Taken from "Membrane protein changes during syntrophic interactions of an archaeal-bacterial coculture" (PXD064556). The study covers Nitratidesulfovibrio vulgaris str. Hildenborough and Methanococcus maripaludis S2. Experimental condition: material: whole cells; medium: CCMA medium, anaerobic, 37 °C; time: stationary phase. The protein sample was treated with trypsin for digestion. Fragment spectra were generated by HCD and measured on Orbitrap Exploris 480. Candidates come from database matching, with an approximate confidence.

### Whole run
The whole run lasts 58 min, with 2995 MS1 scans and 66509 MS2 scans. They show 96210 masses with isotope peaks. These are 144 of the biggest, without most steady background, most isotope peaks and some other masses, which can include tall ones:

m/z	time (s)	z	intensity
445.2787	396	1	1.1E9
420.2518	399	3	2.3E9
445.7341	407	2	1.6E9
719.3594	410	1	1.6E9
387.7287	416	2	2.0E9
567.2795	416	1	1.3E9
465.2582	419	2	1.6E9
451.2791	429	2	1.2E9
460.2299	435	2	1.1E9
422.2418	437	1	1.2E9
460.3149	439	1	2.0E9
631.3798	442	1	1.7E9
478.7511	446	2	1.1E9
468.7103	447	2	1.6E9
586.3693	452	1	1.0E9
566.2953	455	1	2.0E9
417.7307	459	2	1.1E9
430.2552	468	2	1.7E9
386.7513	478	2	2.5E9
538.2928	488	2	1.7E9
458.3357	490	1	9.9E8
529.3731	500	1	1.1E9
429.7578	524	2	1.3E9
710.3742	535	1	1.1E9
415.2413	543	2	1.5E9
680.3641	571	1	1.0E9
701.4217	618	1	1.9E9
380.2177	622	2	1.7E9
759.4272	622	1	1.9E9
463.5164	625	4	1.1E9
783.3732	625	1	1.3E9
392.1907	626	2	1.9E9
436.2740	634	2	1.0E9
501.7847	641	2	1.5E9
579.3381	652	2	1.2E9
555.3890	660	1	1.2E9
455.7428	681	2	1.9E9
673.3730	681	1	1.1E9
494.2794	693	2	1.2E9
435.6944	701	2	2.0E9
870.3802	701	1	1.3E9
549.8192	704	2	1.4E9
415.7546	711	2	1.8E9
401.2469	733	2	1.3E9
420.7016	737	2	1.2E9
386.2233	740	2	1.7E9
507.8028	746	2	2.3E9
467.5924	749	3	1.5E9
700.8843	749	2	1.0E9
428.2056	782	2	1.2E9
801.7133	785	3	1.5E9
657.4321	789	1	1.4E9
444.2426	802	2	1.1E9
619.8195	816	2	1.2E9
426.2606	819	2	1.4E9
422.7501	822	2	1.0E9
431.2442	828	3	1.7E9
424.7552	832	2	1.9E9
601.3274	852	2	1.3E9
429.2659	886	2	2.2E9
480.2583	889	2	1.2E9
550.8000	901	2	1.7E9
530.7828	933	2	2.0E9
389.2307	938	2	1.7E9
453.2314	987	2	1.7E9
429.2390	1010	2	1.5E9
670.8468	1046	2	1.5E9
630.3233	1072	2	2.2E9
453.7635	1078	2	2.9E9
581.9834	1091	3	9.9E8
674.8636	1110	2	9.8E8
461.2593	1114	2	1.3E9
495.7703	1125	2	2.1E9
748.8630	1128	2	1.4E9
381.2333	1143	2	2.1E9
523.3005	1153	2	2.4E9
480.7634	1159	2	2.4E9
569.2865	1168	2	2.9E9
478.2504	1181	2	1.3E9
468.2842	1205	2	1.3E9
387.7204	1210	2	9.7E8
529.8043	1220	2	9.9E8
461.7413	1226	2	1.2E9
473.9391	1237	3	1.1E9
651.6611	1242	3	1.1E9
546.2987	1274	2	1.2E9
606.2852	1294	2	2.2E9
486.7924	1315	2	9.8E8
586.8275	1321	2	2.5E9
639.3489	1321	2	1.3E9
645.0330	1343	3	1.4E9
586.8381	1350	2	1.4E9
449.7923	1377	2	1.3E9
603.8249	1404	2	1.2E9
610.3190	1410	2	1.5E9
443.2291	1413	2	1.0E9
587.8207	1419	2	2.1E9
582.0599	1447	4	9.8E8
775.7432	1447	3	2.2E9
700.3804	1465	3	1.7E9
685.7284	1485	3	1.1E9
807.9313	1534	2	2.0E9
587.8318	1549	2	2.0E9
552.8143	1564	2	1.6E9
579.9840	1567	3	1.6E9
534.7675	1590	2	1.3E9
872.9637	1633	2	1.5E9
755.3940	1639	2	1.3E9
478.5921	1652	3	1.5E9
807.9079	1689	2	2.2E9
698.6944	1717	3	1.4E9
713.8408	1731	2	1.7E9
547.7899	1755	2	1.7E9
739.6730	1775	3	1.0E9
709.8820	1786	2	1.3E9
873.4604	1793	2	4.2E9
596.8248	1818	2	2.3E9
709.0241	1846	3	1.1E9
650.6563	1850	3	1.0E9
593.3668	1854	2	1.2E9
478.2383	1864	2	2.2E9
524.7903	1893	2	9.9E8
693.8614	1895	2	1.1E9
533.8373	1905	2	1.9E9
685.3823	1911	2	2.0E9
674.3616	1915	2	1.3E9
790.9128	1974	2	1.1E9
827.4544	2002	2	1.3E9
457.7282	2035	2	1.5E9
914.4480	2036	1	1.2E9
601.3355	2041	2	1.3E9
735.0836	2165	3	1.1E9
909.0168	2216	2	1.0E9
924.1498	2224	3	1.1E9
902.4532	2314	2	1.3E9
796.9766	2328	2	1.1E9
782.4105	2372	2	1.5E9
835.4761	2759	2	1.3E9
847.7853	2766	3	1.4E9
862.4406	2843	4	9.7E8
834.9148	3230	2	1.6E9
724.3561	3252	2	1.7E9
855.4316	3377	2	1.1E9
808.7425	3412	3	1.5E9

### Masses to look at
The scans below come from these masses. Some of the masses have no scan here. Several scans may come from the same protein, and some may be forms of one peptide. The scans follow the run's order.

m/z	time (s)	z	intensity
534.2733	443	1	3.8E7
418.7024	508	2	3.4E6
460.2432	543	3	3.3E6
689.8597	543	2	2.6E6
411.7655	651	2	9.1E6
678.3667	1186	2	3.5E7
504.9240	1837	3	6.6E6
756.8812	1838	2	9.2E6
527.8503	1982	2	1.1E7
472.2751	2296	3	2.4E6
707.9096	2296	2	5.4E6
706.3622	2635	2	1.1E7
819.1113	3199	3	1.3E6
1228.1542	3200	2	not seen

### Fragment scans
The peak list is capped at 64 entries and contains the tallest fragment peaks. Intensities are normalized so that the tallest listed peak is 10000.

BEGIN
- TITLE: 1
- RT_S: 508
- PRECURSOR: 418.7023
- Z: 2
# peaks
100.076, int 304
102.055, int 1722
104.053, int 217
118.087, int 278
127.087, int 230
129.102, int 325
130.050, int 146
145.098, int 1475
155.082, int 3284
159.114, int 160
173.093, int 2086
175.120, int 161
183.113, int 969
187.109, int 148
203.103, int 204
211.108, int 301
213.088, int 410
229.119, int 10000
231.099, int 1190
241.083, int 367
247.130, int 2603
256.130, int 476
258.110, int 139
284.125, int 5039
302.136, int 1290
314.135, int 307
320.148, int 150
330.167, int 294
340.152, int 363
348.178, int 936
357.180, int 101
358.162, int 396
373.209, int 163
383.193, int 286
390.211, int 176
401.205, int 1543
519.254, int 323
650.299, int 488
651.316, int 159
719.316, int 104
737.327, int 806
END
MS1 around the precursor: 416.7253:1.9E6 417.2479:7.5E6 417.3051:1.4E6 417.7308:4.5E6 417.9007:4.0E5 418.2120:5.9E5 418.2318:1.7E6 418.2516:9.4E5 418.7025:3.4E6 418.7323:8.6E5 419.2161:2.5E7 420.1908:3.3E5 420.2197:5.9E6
Sequence: VSMETNR
ID confidence: probable, 90%
Other candidates: nothing close
Source protein: Adenine specific DNA methyltransferase, putative (DVU_2175, Q72A22, Nitratidesulfovibrio vulgaris)
Peak identities:
- imm E, 102.055
- imm M, 104.053
- a2, 159.114
- y1, 175.120
- b2, 187.109
- y3, 390.211
- y4, 519.254
- y5, 650.299
- y6-18, 719.316
- y6, 737.327

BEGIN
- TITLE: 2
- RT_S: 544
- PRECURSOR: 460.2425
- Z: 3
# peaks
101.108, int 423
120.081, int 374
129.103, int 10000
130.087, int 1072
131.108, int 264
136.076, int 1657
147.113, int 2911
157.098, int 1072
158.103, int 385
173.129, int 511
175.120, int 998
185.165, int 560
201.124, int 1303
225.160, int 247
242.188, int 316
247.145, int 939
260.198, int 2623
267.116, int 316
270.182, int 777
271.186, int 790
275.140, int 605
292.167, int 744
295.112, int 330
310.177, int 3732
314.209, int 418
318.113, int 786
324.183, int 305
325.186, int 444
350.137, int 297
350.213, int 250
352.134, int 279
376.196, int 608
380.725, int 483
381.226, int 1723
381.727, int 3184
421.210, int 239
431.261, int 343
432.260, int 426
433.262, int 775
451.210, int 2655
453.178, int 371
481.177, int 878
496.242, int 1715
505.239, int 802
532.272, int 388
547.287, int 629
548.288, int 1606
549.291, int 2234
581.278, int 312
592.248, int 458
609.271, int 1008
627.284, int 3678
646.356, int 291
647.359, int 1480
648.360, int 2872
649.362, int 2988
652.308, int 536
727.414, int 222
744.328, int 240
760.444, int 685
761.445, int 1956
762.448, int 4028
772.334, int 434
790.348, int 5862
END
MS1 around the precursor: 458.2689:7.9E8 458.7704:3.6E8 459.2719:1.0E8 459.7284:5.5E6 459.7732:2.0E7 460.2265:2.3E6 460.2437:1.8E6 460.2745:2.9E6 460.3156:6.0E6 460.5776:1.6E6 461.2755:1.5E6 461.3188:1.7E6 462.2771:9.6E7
Sequence: KKEAGNVFEGGSR
ID confidence: probable, 90%
Other candidates: nothing close
Source protein: Adenine specific DNA methyltransferase, putative (DVU_2175, Q72A22, Nitratidesulfovibrio vulgaris)
Peak identities:
- a1, 101.108
- imm F, 120.081
- b2^2, 129.103
- y1, 175.120
- y4, 376.196
- y5, 505.239
- y6, 652.308
- b7, 727.414

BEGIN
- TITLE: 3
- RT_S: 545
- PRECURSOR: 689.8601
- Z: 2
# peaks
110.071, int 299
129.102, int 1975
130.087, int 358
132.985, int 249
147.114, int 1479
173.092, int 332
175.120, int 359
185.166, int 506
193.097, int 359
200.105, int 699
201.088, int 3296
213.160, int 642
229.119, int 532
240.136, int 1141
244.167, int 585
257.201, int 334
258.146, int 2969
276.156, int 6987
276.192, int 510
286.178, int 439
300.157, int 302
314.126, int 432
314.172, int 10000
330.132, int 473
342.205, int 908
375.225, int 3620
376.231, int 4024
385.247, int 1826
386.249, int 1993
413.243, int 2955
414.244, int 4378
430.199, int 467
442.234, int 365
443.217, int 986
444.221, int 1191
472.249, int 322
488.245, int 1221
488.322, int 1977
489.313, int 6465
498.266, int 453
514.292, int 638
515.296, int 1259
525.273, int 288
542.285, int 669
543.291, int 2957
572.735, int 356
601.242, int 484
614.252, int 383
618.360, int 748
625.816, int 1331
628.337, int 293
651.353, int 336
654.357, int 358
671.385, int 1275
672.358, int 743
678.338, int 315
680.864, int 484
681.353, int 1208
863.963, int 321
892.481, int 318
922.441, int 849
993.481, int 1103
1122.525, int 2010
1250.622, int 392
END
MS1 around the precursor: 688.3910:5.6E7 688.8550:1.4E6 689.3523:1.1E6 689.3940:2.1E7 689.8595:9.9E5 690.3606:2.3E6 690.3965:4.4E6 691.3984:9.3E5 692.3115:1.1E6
Sequence: KKEAGNVFEGGSR
ID confidence: probable, 90%
Other candidates: nothing close
Source protein: Adenine specific DNA methyltransferase, putative (DVU_2175, Q72A22, Nitratidesulfovibrio vulgaris)
Peak identities:
- y1, 175.120
- b2, 257.201
- b3, 386.249
- y10-18^2, 488.245
- b5, 514.292
- y12^2, 625.816
- b6, 628.337
- precursor-18^2, 680.864
- precursor-17^2, 681.353
- y9, 922.441
- y10, 993.481
- y11, 1122.525
- y12, 1250.622

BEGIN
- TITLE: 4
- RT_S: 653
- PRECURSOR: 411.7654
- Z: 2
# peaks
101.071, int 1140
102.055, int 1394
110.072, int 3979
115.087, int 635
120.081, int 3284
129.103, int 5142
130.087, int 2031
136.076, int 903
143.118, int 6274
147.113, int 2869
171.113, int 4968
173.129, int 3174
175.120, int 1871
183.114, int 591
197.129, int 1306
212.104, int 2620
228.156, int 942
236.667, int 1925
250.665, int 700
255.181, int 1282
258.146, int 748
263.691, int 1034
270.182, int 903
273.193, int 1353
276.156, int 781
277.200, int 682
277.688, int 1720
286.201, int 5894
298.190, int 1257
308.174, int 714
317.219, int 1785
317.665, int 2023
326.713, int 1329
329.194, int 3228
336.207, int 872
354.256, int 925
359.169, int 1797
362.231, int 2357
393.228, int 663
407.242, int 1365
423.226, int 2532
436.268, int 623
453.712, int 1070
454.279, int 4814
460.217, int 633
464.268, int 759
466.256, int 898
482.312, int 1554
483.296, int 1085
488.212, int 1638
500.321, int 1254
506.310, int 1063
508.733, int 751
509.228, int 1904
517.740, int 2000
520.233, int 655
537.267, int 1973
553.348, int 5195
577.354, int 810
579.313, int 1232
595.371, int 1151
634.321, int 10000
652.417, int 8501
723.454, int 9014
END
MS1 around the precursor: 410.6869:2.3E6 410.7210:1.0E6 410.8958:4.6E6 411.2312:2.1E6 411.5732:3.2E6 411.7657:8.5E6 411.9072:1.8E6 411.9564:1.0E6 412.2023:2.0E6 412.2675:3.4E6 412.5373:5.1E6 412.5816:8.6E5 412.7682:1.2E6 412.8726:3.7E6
Sequence: VAVVHGLK
ID confidence: confident, 99%
Other candidates: nothing close
Source protein: [Fe] hydrogenase gamma (hydC, Q72B67, Nitratidesulfovibrio vulgaris)
Peak identities:
- imm H, 110.072
- y1-18, 129.103
- y1-17, 130.087
- a2, 143.118
- y1, 147.113
- b2, 171.113
- b3, 270.182
- HGL internal, 308.174
- y3, 317.219
- y6^2, 326.713
- VVH internal, 336.207
- y7^2, 362.231
- VVHG internal, 393.228
- AVVH internal, 407.242
- y4-18, 436.268
- y4, 454.279
- b5, 506.310
- y5, 553.348
- y6, 652.417
- y7, 723.454

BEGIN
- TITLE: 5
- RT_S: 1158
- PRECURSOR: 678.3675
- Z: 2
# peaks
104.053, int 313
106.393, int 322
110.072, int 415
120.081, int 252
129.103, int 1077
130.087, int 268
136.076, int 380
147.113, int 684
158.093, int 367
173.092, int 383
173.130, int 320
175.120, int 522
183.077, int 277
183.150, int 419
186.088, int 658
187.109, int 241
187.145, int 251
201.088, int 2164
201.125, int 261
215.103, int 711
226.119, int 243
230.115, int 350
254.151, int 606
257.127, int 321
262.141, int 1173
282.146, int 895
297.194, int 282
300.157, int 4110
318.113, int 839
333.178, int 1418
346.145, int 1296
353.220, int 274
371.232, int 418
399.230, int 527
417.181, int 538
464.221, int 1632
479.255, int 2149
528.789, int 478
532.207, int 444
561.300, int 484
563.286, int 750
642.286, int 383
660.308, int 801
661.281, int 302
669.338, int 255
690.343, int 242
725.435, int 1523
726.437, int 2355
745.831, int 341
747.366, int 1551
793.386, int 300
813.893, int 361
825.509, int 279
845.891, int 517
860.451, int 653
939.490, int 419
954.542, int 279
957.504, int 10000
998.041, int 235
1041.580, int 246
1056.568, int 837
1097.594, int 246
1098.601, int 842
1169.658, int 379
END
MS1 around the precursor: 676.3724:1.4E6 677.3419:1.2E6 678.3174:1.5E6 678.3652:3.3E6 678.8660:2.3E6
Sequence: EAVVPLGEGNGSVK
ID confidence: confident, 99%
Other candidates: nothing close
Source protein: [Fe] hydrogenase gamma (hydC, Q72B67, Nitratidesulfovibrio vulgaris)
Peak identities:
- y1-18, 129.103
- y1-17, 130.087
- y1, 147.113
- a2, 173.092
- b2-18, 183.077
- SV internal, 187.109
- b2, 201.088
- b3-18, 282.146
- b3, 300.157
- y10^2, 479.255
- y11^2, 528.789
- y6, 561.300
- y7, 690.343
- y8, 747.366
- y9, 860.451
- y10-18, 939.490
- y10, 957.504
- y11, 1056.568

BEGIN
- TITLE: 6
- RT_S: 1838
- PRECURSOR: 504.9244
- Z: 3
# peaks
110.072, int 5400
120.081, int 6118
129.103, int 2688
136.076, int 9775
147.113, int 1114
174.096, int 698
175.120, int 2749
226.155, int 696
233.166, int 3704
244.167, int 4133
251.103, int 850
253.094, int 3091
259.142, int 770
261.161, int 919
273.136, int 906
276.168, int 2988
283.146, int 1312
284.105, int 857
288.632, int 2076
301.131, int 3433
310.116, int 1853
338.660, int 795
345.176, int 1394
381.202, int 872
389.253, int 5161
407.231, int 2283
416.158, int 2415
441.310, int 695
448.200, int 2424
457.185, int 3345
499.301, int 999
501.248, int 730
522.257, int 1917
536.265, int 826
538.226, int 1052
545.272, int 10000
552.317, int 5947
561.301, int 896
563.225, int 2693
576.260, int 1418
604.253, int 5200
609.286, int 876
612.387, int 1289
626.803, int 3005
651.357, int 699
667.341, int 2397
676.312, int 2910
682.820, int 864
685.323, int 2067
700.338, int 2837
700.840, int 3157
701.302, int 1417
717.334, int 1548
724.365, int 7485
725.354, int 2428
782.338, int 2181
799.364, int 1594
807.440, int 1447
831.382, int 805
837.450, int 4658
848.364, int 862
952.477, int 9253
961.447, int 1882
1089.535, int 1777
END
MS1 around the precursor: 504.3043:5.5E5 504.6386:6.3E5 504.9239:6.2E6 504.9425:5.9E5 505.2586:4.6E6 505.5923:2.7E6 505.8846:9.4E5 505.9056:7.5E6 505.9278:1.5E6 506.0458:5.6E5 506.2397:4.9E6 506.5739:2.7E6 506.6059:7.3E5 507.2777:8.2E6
Sequence: IFYHDIGDYLTR
ID confidence: confident, 99%
Other candidates: nothing close
Source protein: Adenine specific DNA methyltransferase, putative (DVU_2175, Q72A22, Nitratidesulfovibrio vulgaris)
Peak identities:
- imm H, 110.072
- imm F, 120.081
- imm Y, 136.076
- y1, 175.120
- a2, 233.166
- HD internal, 253.094
- y2-17, 259.142
- b2, 261.161
- YH-28 internal, 273.136
- y2, 276.168
- YH internal, 301.131
- b5^2, 338.660
- y3, 389.253
- YHD internal, 416.158
- FYH internal, 448.200
- y9-18^2, 536.265
- y9^2, 545.272
- y4, 552.317
- FYHD internal, 563.225
- y10^2, 626.803
- y5, 667.341
- b5, 676.312
- y11^2, 700.338
- y11^2 13C, 700.840
- y6, 724.365
- y7, 837.450
- y8, 952.477
- b8, 961.447
- y9, 1089.535
Probably co-isolated: DGHFFLNYDYPK [z=3] - y1 147.113, y2 244.167, b3 310.116, y3 407.231, b4 457.185, y4 522.257, b5 604.253, y5 685.323, b6 717.334, y6 799.364, b7 831.382

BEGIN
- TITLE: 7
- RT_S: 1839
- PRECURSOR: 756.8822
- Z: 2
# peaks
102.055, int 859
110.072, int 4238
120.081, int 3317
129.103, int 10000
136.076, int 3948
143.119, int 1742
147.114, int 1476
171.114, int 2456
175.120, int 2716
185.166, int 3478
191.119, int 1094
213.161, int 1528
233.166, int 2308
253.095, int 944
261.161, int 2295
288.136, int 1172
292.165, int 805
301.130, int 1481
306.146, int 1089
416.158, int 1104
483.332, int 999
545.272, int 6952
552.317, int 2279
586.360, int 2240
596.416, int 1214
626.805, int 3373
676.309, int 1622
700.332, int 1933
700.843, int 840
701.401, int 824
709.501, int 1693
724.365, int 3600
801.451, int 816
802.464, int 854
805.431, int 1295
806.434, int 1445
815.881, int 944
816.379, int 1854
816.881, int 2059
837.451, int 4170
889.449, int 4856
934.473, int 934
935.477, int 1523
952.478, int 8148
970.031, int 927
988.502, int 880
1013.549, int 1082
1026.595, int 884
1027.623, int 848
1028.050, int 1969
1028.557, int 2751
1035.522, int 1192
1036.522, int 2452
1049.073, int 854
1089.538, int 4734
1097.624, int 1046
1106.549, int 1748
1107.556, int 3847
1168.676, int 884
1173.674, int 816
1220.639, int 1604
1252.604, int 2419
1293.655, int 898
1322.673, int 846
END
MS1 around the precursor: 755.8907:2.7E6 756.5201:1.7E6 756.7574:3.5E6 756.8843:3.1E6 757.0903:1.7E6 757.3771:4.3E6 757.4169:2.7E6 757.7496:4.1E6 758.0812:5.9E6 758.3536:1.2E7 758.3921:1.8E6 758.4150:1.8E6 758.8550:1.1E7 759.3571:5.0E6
Same neutral mass as scan 6, at another charge and at about the same time. Recurring here: that scan's y4, y6, y7, y8, y9, y9^2, y10^2 and y11^2.
Sequence: IFYHDIGDYLTR
ID confidence: confident, 99%
Other candidates: nothing close
Source protein: Adenine specific DNA methyltransferase, putative (DVU_2175, Q72A22, Nitratidesulfovibrio vulgaris)
Peak identities:
- imm H, 110.072
- imm F, 120.081
- imm Y, 136.076
- IG-28 internal, 143.119
- IG internal, 171.114
- y1, 175.120
- a2, 233.166
- HD internal, 253.095
- b2, 261.161
- YH internal, 301.130
- YHD internal, 416.158
- y9^2, 545.272
- y4, 552.317
- y10^2, 626.805
- b5, 676.309
- y11^2, 700.332
- y6, 724.365
- y7, 837.451
- y8-18, 934.473
- y8, 952.478
- y9, 1089.538
- y10, 1252.604
Probably co-isolated: KAAVILISDGEANVGMDPVTAAK [z=3] - y1 147.114, b5 483.332, y6 586.360, b6 596.416, b7 709.501, y9 889.449, b11 1097.624

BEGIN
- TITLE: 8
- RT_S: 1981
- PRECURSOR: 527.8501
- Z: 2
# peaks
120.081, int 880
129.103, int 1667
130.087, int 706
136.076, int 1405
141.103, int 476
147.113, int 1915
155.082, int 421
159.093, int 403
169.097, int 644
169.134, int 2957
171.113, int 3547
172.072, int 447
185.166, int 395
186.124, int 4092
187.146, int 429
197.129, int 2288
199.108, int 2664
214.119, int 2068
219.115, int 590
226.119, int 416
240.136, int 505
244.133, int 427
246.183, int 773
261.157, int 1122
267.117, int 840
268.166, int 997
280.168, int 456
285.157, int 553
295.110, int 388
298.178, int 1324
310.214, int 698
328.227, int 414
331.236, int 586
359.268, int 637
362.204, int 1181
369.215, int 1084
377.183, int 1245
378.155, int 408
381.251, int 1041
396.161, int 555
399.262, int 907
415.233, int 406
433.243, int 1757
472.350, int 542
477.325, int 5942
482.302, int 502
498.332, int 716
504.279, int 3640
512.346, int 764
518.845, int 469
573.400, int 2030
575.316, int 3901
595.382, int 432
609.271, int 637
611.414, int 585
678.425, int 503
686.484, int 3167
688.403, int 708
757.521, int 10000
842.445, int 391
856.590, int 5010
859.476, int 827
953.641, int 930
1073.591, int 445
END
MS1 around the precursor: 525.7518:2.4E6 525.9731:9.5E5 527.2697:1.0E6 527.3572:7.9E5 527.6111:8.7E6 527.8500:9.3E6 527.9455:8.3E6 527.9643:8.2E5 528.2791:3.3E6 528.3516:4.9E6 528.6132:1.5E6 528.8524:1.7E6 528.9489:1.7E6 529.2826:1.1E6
Sequence: TPVAITLLVK
ID confidence: confident, 99%
Other candidates: nothing close
Source protein: Adenine specific DNA methyltransferase, putative (DVU_2175, Q72A22, Nitratidesulfovibrio vulgaris)
Peak identities:
- y1-18, 129.103
- y1-17, 130.087
- y1, 147.113
- PV-28 internal, 169.134
- a2, 171.113
- PV internal, 197.129
- b2, 199.108
- y2, 246.183
- PVA internal, 268.166
- b3-18, 280.168
- b3, 298.178
- ITL-18 internal, 310.214
- ITL internal, 328.227
- y3, 359.268
- b4, 369.215
- PVAI internal, 381.251
- AITL internal, 399.262
- y4, 472.350
- y9^2, 477.325
- b5, 482.302
- precursor-18^2, 518.845
- y5, 573.400
- PVAITL internal, 595.382
- b7-18, 678.425
- y6, 686.484
- y7, 757.521
- y8, 856.590
- y9, 953.641
Probably co-isolated: NVYMTLGNLAAATNK [z=3] - b2 214.119, y2 261.157, y3 362.204, b3 377.183, y4 433.243, y5 504.279, y6 575.316, b5 609.271, y7 688.403

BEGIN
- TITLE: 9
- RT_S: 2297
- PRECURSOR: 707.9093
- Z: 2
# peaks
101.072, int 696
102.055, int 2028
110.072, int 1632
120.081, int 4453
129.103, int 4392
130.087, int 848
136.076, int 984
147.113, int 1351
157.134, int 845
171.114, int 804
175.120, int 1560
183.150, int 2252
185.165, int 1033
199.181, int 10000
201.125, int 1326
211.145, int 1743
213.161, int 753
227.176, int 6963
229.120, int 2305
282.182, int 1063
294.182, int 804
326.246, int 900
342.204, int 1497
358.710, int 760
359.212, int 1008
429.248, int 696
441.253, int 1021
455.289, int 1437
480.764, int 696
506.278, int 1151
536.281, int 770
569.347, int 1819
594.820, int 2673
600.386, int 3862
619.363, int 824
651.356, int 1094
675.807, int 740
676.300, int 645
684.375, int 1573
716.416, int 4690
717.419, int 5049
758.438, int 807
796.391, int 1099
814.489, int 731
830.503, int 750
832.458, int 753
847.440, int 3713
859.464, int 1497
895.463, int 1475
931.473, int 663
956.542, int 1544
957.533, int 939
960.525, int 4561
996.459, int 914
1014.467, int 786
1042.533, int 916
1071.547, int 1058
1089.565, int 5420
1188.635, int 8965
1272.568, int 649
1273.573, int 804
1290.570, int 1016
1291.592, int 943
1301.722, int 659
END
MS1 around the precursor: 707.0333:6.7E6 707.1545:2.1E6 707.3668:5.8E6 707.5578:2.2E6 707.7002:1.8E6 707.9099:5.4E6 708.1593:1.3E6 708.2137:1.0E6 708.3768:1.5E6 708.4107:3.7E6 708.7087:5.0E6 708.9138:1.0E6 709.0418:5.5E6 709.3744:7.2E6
Sequence: IIVELYDKFFK
ID confidence: confident, 99%
Other candidates: nothing close
Source protein: Adenine specific DNA methyltransferase, putative (DVU_2175, Q72A22, Nitratidesulfovibrio vulgaris)
Peak identities:
- imm E, 102.055
- imm F, 120.081
- y1-18, 129.103
- y1-17, 130.087
- imm Y, 136.076
- y1, 147.113
- IV-28 internal, 185.165
- a2, 199.181
- VE-28 internal, 201.125
- IV internal, 213.161
- b2, 227.176
- VE internal, 229.120
- y2, 294.182
- b3, 326.246
- IVE internal, 342.204
- y3, 441.253
- b4, 455.289
- y7^2, 480.764
- y8-18^2, 536.281
- y4, 569.347
- y9^2, 594.820
- y5, 684.375
- y6, 847.440
- b8-18, 956.542
- b8-17, 957.533
- y7, 960.525
- y8-18, 1071.547
- y8, 1089.565
- y9, 1188.635
- y10, 1301.722

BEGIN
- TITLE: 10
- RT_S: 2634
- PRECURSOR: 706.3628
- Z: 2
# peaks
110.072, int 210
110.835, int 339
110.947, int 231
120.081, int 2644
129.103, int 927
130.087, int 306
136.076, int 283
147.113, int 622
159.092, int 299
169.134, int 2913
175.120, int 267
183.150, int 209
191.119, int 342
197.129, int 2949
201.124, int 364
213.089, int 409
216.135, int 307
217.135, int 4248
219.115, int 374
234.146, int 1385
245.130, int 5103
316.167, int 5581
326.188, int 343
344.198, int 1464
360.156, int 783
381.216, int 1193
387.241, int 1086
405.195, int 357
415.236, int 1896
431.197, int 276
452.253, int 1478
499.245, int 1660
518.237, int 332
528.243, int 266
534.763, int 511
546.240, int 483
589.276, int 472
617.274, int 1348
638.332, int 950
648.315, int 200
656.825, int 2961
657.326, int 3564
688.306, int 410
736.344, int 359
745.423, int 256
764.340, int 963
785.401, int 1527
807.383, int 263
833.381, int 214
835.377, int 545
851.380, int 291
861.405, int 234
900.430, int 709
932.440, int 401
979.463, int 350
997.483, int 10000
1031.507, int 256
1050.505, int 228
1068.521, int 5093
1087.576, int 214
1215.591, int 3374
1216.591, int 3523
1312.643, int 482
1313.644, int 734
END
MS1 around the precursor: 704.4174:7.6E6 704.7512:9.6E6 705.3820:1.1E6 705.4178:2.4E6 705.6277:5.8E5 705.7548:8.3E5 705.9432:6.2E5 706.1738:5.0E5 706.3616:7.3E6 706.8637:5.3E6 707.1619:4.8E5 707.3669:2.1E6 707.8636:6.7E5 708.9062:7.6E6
Sequence: VPFAPDFWAFSK
ID confidence: confident, 99%
Other candidates: nothing close
Source protein: Adenine specific DNA methyltransferase, putative (DVU_2175, Q72A22, Nitratidesulfovibrio vulgaris)
Peak identities:
- imm F, 120.081
- y1-18, 129.103
- y1-17, 130.087
- y1, 147.113
- imm W, 159.092
- a2, 169.134
- FA-28 internal, 191.119
- b2, 197.129
- PD internal, 213.089
- y2-18, 216.135
- PF-28 internal, 217.135
- FA internal, 219.115
- y2, 234.146
- PF internal, 245.130
- PFA internal, 316.167
- b3-18, 326.188
- b3, 344.198
- PDF internal, 360.156
- y3, 381.216
- a4, 387.241
- FWA internal, 405.195
- b4, 415.236
- FAPD internal, 431.197
- y4, 452.253
- y8^2, 499.245
- y9^2, 534.763
- PDFW internal, 546.240
- PDFWA internal, 617.274
- y5, 638.332
- y11-17^2, 648.315
- y11^2, 656.825
- y11^2 13C, 657.326
- PDFWAF internal, 764.340
- y6, 785.401
- y7, 900.430
- y8-18, 979.463
- y8, 997.483
- b9, 1031.507
- y9-18, 1050.505
- y9, 1068.521
- y10, 1215.591
- y10 13C, 1216.591
- y11, 1312.643
- y11 13C, 1313.644

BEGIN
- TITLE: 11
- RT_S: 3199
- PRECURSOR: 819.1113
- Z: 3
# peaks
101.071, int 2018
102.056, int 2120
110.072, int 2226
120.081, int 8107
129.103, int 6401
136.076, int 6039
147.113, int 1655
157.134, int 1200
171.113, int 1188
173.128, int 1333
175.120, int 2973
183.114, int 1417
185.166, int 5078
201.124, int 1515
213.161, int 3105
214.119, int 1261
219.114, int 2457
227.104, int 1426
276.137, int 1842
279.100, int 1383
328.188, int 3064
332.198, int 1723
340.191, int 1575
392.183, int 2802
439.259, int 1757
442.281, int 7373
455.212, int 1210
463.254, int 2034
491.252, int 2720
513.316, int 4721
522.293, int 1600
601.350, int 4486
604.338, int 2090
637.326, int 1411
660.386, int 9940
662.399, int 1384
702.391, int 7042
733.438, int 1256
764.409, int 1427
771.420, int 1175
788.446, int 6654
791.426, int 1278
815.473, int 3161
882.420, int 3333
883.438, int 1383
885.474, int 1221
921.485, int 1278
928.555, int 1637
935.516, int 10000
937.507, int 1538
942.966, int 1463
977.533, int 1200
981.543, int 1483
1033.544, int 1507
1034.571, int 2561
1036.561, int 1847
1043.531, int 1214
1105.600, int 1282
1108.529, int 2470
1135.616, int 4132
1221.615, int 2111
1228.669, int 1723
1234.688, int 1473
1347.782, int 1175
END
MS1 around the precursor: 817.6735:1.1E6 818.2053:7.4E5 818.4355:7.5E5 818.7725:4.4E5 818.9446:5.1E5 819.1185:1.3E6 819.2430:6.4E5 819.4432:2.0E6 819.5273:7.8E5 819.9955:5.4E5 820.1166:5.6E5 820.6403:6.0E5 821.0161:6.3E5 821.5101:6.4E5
Sequence: VIDYLYDPEIVTVFQFAPAVR
ID confidence: confident, 99%
Other candidates: nothing close
Source protein: [Fe] hydrogenase gamma (hydC, Q72B67, Nitratidesulfovibrio vulgaris)
Peak identities:
- imm Q, 101.071
- imm E, 102.056
- imm F, 120.081
- imm Y, 136.076
- AV internal, 171.113
- VT-28 internal, 173.128
- y1, 175.120
- VT-18 internal, 183.114
- a2, 185.166
- VT internal, 201.124
- b2, 213.161
- FA internal, 219.114
- PE internal, 227.104
- FQ internal, 276.137
- DY internal, 279.100
- b3, 328.188
- PEI internal, 340.191
- IDY internal, 392.183
- PEIV internal, 439.259
- y4, 442.281
- a4, 463.254
- b4, 491.252
- y5, 513.316
- b5, 604.338
- y6, 660.386
- y7-17, 771.420
- y7, 788.446
- b7, 882.420
- y8, 935.516
- y9, 1034.571
- b9, 1108.529
- y10, 1135.616
- b10, 1221.615
- y11, 1234.688
- y12, 1347.782

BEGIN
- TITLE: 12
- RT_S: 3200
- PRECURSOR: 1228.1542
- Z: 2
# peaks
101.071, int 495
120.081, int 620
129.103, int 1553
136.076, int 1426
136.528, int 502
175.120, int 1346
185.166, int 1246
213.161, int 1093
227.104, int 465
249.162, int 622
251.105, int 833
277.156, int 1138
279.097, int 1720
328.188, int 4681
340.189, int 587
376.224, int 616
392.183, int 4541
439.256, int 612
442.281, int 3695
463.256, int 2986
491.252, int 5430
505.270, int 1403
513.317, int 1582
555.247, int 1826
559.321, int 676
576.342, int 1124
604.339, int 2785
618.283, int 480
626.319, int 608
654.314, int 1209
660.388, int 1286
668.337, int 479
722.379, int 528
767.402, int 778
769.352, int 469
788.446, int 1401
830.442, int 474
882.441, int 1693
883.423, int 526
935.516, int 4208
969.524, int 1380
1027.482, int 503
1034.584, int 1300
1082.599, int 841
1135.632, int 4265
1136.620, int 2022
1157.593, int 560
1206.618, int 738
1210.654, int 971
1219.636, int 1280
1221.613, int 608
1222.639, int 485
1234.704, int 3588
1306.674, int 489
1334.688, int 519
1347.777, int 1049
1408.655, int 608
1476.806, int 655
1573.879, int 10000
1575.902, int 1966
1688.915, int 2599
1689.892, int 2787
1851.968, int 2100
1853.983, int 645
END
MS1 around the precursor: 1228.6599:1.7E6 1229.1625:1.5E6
Same neutral mass as scan 11, at another charge and at about the same time. Shared peaks include that scan's y5, y6, y7, y8, y9, y10, y11 and y12.
Sequence: VIDYLYDPEIVTVFQFAPAVR
ID confidence: confident, 99%
Other candidates: nothing close
Source protein: [Fe] hydrogenase gamma (hydC, Q72B67, Nitratidesulfovibrio vulgaris)
Peak identities:
- imm Q, 101.071
- imm F, 120.081
- imm Y, 136.076
- y1, 175.120
- a2, 185.166
- b2, 213.161
- PE internal, 227.104
- YL-28 internal, 249.162
- DY-28 internal, 251.105
- YL internal, 277.156
- DY internal, 279.097
- b3, 328.188
- PEI internal, 340.189
- IDY internal, 392.183
- PEIV internal, 439.256
- y4, 442.281
- a4, 463.256
- b4, 491.252
- IDYL internal, 505.270
- y5, 513.317
- DYLY internal, 555.247
- y10-18^2, 559.321
- a5, 576.342
- b5, 604.339
- y6, 660.388
- b6, 767.402
- y7, 788.446
- b7, 882.441
- y8, 935.516
- y9, 1034.584
- y10, 1135.632
- precursor-17^2, 1219.636
- b10, 1221.613
- y11, 1234.704
- y12, 1347.777
- y14, 1573.879
- y15, 1688.915
- y16, 1851.968

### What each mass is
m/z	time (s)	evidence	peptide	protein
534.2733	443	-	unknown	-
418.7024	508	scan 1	VSMETNR	Adenine specific DNA methyltransferase, putative (Q72A22)
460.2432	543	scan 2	KKEAGNVFEGGSR	Adenine specific DNA methyltransferase, putative (Q72A22)
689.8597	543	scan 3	KKEAGNVFEGGSR	Adenine specific DNA methyltransferase, putative (Q72A22)
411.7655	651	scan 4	VAVVHGLK	hydC
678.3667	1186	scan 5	EAVVPLGEGNGSVK	hydC
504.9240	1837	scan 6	IFYHDIGDYLTR	Adenine specific DNA methyltransferase, putative (Q72A22)
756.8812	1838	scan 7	IFYHDIGDYLTR	Adenine specific DNA methyltransferase, putative (Q72A22)
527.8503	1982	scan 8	TPVAITLLVK	Adenine specific DNA methyltransferase, putative (Q72A22)
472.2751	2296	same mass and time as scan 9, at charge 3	IIVELYDKFFK	Adenine specific DNA methyltransferase, putative (Q72A22)
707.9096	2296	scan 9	IIVELYDKFFK	Adenine specific DNA methyltransferase, putative (Q72A22)
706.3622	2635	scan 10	VPFAPDFWAFSK	Adenine specific DNA methyltransferase, putative (Q72A22)
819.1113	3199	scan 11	VIDYLYDPEIVTVFQFAPAVR	hydC
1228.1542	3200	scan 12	VIDYLYDPEIVTVFQFAPAVR	hydC

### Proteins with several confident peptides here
- Scans 1, 2, 3, 6, 7, 8, 9 and 10: 6 peptides of Adenine specific DNA methyltransferase, putative (DVU_2175, Q72A22, Nitratidesulfovibrio vulgaris). These scans cover residues 826-836, 1107-1129, 1139-1150, 1446-1457 and 1579-1585 of its 1595 residues.
- Scans 4, 5, 11 and 12: 3 peptides of [Fe] hydrogenase gamma (hydC, Q72B67, Nitratidesulfovibrio vulgaris). These scans cover residues 219-239 and 462-483 of its 606 residues.